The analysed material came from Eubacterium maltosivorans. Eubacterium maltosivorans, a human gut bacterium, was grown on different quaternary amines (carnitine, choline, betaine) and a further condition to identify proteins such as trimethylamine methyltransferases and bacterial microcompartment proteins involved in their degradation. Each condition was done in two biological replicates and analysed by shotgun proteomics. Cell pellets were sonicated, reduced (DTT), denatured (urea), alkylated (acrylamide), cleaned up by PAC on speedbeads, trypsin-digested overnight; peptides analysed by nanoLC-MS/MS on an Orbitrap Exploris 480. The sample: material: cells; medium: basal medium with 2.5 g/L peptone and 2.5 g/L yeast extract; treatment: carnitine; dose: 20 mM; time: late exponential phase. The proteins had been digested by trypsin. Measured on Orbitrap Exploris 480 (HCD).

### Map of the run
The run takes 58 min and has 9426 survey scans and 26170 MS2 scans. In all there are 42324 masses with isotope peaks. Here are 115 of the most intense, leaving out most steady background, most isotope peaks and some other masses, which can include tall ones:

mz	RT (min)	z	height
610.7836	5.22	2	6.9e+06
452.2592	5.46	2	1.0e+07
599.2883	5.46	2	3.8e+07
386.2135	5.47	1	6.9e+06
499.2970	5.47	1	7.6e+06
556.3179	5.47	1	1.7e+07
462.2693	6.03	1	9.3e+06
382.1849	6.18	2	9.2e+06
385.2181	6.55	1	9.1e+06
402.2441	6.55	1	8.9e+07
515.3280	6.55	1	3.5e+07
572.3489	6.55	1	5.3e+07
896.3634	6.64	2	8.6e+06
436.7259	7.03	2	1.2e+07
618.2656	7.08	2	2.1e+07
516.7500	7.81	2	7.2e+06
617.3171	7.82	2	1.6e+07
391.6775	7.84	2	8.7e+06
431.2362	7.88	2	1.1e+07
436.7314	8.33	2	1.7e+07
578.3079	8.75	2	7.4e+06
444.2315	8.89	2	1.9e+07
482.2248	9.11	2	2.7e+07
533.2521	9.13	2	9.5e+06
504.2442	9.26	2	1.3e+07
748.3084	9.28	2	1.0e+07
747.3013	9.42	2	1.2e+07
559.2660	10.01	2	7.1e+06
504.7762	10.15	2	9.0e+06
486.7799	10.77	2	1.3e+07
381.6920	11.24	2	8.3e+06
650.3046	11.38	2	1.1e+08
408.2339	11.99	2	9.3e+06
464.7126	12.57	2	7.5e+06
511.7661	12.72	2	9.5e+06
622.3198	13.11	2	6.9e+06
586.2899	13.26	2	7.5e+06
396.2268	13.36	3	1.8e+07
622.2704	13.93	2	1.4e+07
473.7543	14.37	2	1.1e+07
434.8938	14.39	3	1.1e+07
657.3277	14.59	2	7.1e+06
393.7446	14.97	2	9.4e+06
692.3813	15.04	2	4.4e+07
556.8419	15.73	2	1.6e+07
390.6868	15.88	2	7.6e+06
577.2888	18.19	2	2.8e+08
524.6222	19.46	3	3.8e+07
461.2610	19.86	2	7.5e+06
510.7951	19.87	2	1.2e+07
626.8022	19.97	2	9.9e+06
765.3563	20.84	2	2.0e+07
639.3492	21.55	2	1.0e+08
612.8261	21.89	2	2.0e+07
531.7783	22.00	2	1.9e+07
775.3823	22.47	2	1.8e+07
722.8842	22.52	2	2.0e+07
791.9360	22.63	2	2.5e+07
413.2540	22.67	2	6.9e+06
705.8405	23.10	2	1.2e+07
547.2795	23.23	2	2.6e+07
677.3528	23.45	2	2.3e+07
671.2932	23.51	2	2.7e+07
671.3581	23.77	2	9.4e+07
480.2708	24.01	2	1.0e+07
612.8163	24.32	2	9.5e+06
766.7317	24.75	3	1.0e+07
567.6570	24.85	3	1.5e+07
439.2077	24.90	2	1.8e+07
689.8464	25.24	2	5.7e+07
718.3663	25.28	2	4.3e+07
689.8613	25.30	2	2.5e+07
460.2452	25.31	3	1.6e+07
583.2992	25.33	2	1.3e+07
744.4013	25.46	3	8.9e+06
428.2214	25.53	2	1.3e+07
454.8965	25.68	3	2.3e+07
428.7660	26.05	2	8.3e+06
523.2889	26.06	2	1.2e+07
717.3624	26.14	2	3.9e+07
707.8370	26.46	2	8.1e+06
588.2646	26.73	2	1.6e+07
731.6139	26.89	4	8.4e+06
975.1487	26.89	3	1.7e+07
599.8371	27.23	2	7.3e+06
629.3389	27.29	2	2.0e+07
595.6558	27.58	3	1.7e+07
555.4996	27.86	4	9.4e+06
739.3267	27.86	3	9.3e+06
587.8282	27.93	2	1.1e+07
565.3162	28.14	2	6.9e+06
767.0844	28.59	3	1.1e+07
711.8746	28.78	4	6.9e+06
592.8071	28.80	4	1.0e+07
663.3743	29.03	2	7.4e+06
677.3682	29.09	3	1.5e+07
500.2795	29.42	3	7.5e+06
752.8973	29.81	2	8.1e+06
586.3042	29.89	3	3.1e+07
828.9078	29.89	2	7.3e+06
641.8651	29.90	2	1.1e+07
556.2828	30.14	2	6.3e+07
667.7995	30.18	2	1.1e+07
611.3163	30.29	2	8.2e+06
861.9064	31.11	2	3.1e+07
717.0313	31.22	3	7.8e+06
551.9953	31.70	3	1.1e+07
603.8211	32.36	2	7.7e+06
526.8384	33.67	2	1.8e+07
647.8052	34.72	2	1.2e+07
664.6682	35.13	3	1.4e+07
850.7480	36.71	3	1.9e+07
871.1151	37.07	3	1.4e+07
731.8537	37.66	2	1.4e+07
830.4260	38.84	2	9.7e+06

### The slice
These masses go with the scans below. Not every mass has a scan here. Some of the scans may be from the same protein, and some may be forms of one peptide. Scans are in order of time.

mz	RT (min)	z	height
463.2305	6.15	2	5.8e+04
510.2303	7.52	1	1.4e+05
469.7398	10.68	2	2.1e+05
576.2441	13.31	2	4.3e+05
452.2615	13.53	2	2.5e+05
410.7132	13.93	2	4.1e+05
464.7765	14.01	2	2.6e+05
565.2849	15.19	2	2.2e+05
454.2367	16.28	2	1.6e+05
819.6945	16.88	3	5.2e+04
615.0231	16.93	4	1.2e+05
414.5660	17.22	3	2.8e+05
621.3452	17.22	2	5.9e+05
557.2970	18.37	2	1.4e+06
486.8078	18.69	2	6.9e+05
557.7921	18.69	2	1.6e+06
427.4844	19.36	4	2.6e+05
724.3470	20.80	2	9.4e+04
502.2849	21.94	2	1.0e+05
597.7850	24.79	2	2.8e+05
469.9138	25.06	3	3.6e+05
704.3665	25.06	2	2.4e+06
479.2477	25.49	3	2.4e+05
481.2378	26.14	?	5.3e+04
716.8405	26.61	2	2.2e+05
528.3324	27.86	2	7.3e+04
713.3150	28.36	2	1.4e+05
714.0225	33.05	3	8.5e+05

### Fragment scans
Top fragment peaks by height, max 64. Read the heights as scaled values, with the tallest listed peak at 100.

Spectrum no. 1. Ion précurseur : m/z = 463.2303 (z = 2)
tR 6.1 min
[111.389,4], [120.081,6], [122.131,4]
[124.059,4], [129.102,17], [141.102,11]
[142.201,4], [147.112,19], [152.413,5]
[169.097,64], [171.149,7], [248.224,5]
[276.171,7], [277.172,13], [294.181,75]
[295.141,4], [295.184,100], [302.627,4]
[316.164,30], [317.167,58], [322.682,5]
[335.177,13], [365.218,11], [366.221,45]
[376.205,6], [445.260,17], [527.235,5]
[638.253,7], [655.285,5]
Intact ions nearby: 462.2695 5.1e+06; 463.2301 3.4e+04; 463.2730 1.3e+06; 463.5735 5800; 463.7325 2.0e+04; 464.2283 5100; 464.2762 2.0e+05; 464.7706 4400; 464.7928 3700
Leading candidate: unassigned

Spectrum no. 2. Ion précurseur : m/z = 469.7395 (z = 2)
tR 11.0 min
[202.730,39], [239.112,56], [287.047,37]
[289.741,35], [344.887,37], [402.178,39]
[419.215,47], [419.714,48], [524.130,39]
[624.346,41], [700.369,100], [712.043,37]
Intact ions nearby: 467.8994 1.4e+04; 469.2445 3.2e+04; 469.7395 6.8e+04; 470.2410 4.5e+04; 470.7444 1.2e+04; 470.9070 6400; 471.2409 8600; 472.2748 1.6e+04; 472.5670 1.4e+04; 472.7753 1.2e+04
Leading candidate: THYYGGIK [90%]
Ion assignments: 239.112 [b2], 402.178 [b3], 419.215 [y7++], 419.714 [y7++ M+1], 700.369 [y6]

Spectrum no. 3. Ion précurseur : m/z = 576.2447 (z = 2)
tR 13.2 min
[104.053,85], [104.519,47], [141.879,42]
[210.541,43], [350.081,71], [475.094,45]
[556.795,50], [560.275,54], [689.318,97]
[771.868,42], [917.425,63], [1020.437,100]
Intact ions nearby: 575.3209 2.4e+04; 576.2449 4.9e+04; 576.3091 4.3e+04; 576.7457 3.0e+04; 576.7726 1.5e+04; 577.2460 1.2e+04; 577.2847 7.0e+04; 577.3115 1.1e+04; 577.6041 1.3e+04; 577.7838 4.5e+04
Leading candidate: MCDLEEAQGR [99%]
Ion assignments: 104.053 [imm. M], 350.081 [b3], 560.275 [y5], 689.318 [y6], 917.425 [y8], 1020.437 [y9]

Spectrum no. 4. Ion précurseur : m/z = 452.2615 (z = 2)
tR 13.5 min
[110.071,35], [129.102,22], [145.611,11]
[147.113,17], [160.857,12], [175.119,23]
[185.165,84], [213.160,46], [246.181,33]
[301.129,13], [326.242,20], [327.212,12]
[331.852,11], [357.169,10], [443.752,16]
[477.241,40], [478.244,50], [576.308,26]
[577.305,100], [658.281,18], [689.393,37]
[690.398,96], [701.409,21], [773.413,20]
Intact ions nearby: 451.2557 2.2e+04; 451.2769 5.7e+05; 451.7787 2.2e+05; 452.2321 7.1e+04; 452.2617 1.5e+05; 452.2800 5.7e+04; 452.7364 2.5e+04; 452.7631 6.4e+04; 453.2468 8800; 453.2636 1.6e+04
Leading candidate: none found

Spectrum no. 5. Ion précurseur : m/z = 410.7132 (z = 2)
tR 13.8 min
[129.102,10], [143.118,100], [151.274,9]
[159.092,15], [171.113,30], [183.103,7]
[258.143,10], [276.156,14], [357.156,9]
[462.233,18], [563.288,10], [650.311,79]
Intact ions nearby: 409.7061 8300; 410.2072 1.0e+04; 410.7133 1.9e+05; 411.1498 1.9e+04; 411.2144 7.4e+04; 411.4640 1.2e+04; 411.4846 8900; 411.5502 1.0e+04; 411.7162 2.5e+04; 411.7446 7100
Leading candidate: GLSTWEK [98%]
Ion assignments: 129.102 [y1-H2O], 143.118 [a2], 159.092 [imm. W], 171.113 [b2], 258.143 [b3], 276.156 [y2], 462.233 [y3], 563.288 [y4], 650.311 [y5]

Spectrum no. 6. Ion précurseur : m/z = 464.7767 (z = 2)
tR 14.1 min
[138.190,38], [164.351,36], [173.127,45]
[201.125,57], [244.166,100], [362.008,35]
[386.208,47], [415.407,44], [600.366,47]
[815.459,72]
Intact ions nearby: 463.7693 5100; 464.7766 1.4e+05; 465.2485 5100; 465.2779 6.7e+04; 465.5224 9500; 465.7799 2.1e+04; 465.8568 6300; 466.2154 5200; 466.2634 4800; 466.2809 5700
Leading candidate: LSQGLSVPK [99%]
Ion assignments: 173.127 [a2], 201.125 [b2], 244.166 [y2], 386.208 [b4], 600.366 [y6], 815.459 [y8]

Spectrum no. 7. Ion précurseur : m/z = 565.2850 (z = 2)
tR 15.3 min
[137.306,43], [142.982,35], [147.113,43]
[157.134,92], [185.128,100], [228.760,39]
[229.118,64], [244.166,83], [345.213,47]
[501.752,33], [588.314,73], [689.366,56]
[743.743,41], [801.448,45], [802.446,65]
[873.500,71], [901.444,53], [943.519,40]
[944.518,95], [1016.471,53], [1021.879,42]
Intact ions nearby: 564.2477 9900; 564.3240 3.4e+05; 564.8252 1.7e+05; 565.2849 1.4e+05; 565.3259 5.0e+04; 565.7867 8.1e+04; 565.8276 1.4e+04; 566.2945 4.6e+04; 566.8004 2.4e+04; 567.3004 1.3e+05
Leading candidate: LDANQGWTPK [99%]
Ion assignments: 147.113 [y1], 229.118 [b2], 244.166 [y2], 345.213 [y3], 588.314 [y5], 901.444 [y8], 1016.471 [y9]

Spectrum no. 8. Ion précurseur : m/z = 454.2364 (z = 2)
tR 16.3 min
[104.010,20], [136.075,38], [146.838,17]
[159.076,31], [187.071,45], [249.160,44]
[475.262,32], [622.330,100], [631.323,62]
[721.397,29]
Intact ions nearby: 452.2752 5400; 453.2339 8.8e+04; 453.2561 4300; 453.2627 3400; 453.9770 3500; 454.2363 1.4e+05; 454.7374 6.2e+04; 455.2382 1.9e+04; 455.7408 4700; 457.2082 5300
Leading candidate: DAVFNVSR [90%]
Ion assignments: 159.076 [a2], 187.071 [b2], 475.262 [y4], 622.330 [y5], 721.397 [y6]

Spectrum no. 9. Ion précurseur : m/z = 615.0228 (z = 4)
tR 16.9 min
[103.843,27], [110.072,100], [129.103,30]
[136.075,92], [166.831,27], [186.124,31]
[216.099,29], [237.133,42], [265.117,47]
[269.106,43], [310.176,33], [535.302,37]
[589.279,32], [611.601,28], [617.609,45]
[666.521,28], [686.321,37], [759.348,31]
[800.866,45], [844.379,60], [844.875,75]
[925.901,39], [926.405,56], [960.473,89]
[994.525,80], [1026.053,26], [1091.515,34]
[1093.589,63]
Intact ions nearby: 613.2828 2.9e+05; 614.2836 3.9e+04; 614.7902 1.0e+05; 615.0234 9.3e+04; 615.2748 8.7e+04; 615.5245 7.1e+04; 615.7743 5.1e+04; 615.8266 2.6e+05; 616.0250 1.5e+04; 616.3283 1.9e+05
Leading candidate: EYTNVYSNDGHNVDNAETMKR [90%]
Ion assignments: 110.072 [imm. H], 136.075 [imm. Y], 216.099 [internal-TN], 265.117 [a2], 535.302 [y4], 589.279 [y10++], 617.609 [y16+++], 686.321 [y12++], 800.866 [y14++], 844.379 [y15++], 844.875 [y15++ M+1], 925.901 [y16++], 926.405 [y16++ M+1]

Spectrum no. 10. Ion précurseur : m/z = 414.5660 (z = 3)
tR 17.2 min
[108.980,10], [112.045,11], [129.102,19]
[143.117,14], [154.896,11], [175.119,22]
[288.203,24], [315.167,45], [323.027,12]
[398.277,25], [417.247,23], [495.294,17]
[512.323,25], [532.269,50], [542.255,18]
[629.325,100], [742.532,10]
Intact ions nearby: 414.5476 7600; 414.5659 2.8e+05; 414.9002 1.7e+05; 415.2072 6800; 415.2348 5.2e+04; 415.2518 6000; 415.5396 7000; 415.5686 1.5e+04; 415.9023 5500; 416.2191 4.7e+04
Leading candidate: KVGINTPDELR [99%]
Ion assignments: 175.119 [y1], 288.203 [y2], 315.167 [y5++], 398.277 [b4], 417.247 [y3], 495.294 [b5-NH3], 512.323 [b5], 532.269 [y4], 629.325 [y5]

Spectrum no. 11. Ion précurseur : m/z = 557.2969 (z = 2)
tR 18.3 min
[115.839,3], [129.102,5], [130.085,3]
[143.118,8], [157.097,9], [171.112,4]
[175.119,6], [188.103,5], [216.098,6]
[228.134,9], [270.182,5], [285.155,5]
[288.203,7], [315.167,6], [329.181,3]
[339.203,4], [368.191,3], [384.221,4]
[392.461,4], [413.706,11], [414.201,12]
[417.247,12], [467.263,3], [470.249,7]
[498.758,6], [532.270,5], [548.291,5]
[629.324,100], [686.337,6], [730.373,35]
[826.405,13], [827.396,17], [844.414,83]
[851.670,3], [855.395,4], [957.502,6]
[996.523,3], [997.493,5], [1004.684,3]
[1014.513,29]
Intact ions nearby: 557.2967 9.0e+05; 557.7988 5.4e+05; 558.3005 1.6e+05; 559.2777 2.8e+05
Relative to scan 10, the neutral mass is about 128.10 Da lighter. Shared peaks include scan 10's y1, y2, y3, y4, y5 and y5++. Moved by the same mass: that scan's b4 to 270.182 (b3 here), b5 to 384.221 (b4 here).
Leading candidate: VGINTPDELR [99%]
Ion assignments: 129.102 [a2], 143.118 [internal-GI-CO], 157.097 [b2], 171.112 [internal-GI], 175.119 [y1], 188.103 [internal-NT-CO], 216.098 [internal-NT], 228.134 [internal-IN], 270.182 [b3], 285.155 [internal-GIN], 288.203 [y2], 315.167 [y5++], 329.181 [internal-INT], 384.221 [b4], 413.706 [y7-H2O++], 414.201 [y7-NH3++], 417.247 [y3], 467.263 [b5-H2O], 470.249 [y8-H2O++], 498.758 [y9-H2O++], 532.270 [y4], 548.291 [precursor-H2O++], 629.324 [y5], 730.373 [y6], 826.405 [b8], 827.396 [y7-NH3], 844.414 [y7], 957.502 [y8], 996.523 [y9-H2O], 997.493 [y9-NH3], 1014.513 [y9]

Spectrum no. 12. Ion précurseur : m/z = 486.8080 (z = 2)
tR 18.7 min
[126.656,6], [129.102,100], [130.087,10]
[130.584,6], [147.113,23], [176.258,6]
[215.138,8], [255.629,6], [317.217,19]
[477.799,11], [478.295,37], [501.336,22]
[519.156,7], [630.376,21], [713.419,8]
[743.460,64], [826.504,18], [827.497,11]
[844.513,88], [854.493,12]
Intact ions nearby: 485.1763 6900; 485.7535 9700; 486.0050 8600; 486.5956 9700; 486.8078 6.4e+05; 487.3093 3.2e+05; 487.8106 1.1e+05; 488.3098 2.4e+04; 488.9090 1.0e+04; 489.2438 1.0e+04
Leading candidate: KTIEALGLK [99%]
Ion assignments: 129.102 [y1-H2O], 130.087 [y1-NH3], 147.113 [y1], 215.138 [internal-TI], 317.217 [y3], 477.799 [precursor-H2O++], 478.295 [precursor-NH3++], 501.336 [y5], 630.376 [y6], 713.419 [b7], 743.460 [y7], 826.504 [b8], 827.497 [y8-NH3], 844.513 [y8]

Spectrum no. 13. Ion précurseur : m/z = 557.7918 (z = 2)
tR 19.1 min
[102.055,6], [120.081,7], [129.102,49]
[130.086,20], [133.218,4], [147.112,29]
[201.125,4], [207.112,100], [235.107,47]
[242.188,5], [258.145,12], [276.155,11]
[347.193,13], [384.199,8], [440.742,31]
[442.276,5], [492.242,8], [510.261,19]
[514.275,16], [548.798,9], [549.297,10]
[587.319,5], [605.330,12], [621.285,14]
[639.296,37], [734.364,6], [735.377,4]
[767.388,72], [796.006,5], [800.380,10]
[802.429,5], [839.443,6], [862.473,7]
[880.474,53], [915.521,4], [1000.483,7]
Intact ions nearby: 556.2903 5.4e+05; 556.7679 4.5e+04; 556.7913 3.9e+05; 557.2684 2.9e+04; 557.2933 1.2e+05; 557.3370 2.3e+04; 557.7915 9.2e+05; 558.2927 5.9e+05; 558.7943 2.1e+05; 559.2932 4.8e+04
Leading candidate: SFIKEYAEK [99%]
Ion assignments: 102.055 [imm. E], 120.081 [imm. F], 129.102 [y1-H2O], 130.086 [y1-NH3], 147.112 [y1], 207.112 [a2], 235.107 [b2], 242.188 [internal-IK], 258.145 [y2-H2O], 276.155 [y2], 347.193 [y3], 384.199 [y6++], 440.742 [y7++], 492.242 [y4-H2O], 514.275 [y8++], 587.319 [b5-H2O], 605.330 [b5], 621.285 [y5-H2O], 639.296 [y5], 767.388 [y6], 862.473 [y7-H2O], 880.474 [y7]

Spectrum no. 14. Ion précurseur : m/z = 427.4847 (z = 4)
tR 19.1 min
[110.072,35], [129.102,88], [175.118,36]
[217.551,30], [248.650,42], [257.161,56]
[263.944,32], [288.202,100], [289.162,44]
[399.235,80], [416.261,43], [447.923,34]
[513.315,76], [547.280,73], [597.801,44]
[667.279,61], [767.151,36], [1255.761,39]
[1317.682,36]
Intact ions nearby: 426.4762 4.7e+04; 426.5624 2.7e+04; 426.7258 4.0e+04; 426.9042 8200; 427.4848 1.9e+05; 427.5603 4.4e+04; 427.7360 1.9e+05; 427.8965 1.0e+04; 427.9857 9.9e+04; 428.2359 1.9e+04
Leading candidate: KIGQTVVHDDTPQIR [90%]
Ion assignments: 110.072 [imm. H], 175.118 [y1], 248.650 [y4-NH3++], 257.161 [y4++], 288.202 [y2], 399.235 [y3-NH3], 416.261 [y3], 513.315 [y4], 547.280 [b10++], 597.801 [b11++]

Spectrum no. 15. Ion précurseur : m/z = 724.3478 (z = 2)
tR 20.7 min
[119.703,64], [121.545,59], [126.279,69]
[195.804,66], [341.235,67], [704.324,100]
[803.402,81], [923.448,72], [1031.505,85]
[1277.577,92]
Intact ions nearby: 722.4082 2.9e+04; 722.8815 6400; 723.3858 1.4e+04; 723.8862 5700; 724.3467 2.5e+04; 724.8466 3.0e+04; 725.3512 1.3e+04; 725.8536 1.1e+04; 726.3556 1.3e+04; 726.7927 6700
Leading candidate: AVDMDLVDSQQAR [90%]
Ion assignments: 704.324 [y6], 803.402 [y7], 1031.505 [y9], 1277.577 [y11]

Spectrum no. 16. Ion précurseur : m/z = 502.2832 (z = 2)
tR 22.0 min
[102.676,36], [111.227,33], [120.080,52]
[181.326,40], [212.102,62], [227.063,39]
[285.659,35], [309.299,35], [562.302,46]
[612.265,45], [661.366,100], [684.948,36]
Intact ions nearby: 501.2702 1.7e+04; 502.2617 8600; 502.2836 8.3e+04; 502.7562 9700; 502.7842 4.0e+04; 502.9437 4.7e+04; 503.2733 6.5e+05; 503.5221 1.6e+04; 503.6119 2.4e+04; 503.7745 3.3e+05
Leading candidate: GTAIVGNMLK [60%]
Ion assignments: 212.102 [b3-H2O], 562.302 [y5], 661.366 [y6]

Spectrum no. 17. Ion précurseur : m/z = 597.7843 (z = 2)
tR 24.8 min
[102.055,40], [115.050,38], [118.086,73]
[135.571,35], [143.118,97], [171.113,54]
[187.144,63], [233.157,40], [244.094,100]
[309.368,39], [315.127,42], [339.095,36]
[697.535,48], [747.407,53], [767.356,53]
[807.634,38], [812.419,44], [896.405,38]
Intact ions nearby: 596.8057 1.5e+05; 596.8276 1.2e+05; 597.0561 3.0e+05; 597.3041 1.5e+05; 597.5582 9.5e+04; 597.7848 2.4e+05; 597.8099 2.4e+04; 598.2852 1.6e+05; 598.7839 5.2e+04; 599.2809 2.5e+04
Leading candidate: GGEIAYDNGSLV [90%]
Ion assignments: 102.055 [imm. E], 115.050 [b2], 118.086 [y1], 244.094 [b3], 767.356 [y7]

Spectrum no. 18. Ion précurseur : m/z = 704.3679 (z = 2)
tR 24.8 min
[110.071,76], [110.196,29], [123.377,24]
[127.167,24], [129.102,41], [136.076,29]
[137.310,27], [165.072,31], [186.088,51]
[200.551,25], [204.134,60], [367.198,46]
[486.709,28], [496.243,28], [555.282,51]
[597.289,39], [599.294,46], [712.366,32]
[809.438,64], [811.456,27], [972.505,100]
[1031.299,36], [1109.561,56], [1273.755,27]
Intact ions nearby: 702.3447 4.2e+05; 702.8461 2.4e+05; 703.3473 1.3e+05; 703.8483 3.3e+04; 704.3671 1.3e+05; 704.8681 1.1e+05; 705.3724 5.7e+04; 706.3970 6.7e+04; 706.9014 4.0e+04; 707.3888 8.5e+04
Leading candidate: ANIHYLVTEYGK [99%]
Ion assignments: 110.071 [imm. H], 129.102 [y1-H2O], 136.076 [imm. Y], 186.088 [b2], 204.134 [y2], 367.198 [y3], 496.243 [y4], 555.282 [y9++], 597.289 [y5], 599.294 [b5], 712.366 [b6], 809.438 [y7], 811.456 [b7], 972.505 [y8], 1109.561 [y9]

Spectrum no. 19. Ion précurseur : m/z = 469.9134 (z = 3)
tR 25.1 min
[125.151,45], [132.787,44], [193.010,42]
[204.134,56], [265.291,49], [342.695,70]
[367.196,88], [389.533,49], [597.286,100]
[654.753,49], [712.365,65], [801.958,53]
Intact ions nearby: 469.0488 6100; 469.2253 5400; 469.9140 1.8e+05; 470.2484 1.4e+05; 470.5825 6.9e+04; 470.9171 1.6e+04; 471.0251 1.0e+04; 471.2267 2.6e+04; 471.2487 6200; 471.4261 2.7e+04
The same neutral mass as scan 18, at another charge and at about the same time. Recurring here: scan 18's b6, y2, y3 and y5.
Leading candidate: ANIHYLVTEYGK [90%]
Ion assignments: 204.134 [y2], 367.196 [y3], 597.286 [y5], 712.365 [b6]

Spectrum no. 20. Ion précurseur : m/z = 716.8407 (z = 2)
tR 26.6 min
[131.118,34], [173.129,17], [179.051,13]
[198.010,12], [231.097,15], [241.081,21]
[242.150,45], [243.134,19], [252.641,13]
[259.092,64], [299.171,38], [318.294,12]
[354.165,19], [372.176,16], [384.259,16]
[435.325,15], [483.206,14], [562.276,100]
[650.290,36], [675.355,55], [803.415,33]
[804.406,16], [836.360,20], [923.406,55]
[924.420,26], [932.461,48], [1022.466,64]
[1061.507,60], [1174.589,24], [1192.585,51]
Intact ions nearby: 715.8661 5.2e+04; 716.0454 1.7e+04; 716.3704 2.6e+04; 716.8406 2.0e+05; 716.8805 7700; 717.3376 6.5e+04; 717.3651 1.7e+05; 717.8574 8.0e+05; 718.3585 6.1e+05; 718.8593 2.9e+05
Leading candidate: EEIEEQLGAAMGR [99%]
Ion assignments: 231.097 [a2], 241.081 [b2-H2O], 243.134 [internal-EI], 259.092 [b2], 354.165 [b3-H2O], 372.176 [b3], 483.206 [b4-H2O], 562.276 [y6], 675.355 [y7], 803.415 [y8], 932.461 [y9], 1061.507 [y10], 1174.589 [y11]
Another precursor seems to contribute: LQGIVSWGSGCAQK, charge 2, m/z 717.36; its peaks: 242.150 [b2], 299.171 [b3], 650.290 [y7], 923.406 [y9], 1022.466 [y10]

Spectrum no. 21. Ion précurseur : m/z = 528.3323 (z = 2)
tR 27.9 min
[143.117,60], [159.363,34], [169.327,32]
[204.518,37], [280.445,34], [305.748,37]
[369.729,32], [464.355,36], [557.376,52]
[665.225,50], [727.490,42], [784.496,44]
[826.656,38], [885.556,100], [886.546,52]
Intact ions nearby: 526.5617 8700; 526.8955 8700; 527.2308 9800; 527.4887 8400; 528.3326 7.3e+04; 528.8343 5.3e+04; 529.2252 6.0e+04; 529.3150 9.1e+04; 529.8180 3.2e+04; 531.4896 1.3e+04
Leading candidate: AVTGGLGLIVR [90%]
Ion assignments: 143.117 [a2], 557.376 [y5], 727.490 [y7], 784.496 [y8], 885.556 [y9]

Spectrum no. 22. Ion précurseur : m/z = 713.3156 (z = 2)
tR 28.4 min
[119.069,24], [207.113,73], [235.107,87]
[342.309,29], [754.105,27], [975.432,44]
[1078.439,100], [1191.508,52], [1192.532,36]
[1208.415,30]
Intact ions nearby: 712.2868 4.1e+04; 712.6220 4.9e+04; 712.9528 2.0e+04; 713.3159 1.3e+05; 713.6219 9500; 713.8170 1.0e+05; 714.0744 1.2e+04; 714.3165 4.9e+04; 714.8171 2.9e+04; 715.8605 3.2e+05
Leading candidate: SFICC(pam)SSTFMTK [35%]
Ion assignments: 207.113 [a2], 235.107 [b2], 975.432 [y8], 1078.439 [y9], 1191.508 [y10]

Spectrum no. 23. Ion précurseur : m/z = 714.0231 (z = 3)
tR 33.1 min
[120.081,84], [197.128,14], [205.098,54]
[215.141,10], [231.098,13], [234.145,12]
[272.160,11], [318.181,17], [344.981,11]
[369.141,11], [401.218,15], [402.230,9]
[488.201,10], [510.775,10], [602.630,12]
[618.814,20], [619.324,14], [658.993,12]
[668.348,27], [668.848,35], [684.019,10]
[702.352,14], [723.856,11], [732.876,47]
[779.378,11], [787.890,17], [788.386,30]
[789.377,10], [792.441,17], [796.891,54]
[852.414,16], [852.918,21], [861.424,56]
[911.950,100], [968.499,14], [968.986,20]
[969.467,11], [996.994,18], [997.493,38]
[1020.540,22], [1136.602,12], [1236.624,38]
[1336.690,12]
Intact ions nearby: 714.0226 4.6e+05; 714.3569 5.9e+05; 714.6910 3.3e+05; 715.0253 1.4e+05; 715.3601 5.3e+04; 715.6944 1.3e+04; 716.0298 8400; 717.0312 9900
Leading candidate: FGLTEQEVTDEVFRSPASK [99%]
Ion assignments: 120.081 [imm. F], 197.128 [internal-LT-H2O], 205.098 [b2], 215.141 [internal-LT], 231.098 [internal-TE], 234.145 [y2], 272.160 [internal-GLT], 318.181 [b3], 401.218 [b4-H2O], 402.230 [y4], 488.201 [internal-TEQE], 510.775 [y9++], 618.814 [y11++], 668.348 [y12++], 668.848 [y12++ M+1], 723.856 [y13-H2O++], 732.876 [y13++], 787.890 [y14-H2O++], 788.386 [y14-NH3++], 792.441 [y7], 796.891 [y14++], 852.414 [y15-H2O++], 852.918 [y15-NH3++], 861.424 [y15++], 911.950 [y16++], 968.499 [y17++], 996.994 [y18++], 997.493 [b18++], 1020.540 [y9], 1236.624 [y11]

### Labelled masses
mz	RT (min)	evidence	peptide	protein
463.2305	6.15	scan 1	not assigned	-
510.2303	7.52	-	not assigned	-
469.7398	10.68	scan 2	THYYGGIK	M18 family aminopeptidase (A0A4P9C837)
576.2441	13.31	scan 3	MCDLEEAQGR	Dihydroxyacetone kinase subunit DhaK (A0A4P9CD33)
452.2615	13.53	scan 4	not assigned	-
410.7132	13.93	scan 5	GLSTWEK	Butyryl-CoA:acetate CoA-transferase (A0A4P9CD14)
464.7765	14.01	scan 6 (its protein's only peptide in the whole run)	LSQGLSVPK	XRE family transcriptional regulator (A0A4V1GLZ8) (rests on one peptide)
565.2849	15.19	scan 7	LDANQGWTPK	Dipeptide epimerase (A0A4P9C774)
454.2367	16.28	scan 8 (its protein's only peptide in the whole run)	DAVFNVSR	thrB (rests on one peptide)
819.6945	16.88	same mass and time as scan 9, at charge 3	EYTNVYSNDGHNVDNAETMKR	Dihydroorotase (A0A4P9CAL4)
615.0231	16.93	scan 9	EYTNVYSNDGHNVDNAETMKR	Dihydroorotase (A0A4P9CAL4)
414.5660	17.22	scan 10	KVGINTPDELR	Competence protein TfoX (A0A4P9CCL5)
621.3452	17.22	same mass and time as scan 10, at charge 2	KVGINTPDELR	Competence protein TfoX (A0A4P9CCL5)
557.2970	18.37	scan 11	VGINTPDELR	Competence protein TfoX (A0A4P9CCL5)
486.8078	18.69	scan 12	KTIEALGLK	rpmD
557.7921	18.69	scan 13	SFIKEYAEK	Butyryl-CoA:acetate CoA-transferase (A0A4P9CD14)
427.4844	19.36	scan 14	KIGQTVVHDDTPQIR	rpmD
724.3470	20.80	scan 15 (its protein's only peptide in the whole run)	AVDMDLVDSQQAR	topA (rests on one peptide)
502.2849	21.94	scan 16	GTAIVGNMLK (uncertain)	DegV family protein (A0A4P9CC38), if the peptide is right
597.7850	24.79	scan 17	GGEIAYDNGSLV	Dihydroorotase (A0A4P9CAL4)
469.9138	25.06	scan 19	ANIHYLVTEYGK	Butyryl-CoA:acetate CoA-transferase (A0A4P9CD14)
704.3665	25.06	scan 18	ANIHYLVTEYGK	Butyryl-CoA:acetate CoA-transferase (A0A4P9CD14)
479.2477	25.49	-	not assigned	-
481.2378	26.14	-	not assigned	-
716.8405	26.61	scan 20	EEIEEQLGAAMGR	atpD
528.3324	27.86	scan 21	AVTGGLGLIVR	DegV family protein (A0A4P9CC38)
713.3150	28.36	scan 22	SFICC(pam)SSTFMTK (only a guess)	Butyryl-CoA:acetate CoA-transferase (A0A4P9CD14), if the peptide is right
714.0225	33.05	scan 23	FGLTEQEVTDEVFRSPASK	argF

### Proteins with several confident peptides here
- Scans 5, 13, 18 and 19: 3 peptides of Butyryl-CoA:acetate CoA-transferase (CPZ25_020360, A0A4P9CD14). These scans cover residues 2-10, 395-406 and 411-417 of its 450 residues. Scan 22 may belong here too.
- Scans 9 and 17: 2 peptides of Dihydroorotase (CPZ25_011060, A0A4P9CAL4). These scans cover residues 145-165 and 379-390 of its 390 residues.
- Scans 10 and 11: 2 peptides of Competence protein TfoX (CPZ25_019325, A0A4P9CCL5). These scans cover residues 26-36 of its 92 residues.
- Scans 12 and 14: 2 peptides of Large ribosomal subunit protein uL30 (rpmD, A0A4P9CA77). These scans cover residues 22-45 of its 60 residues.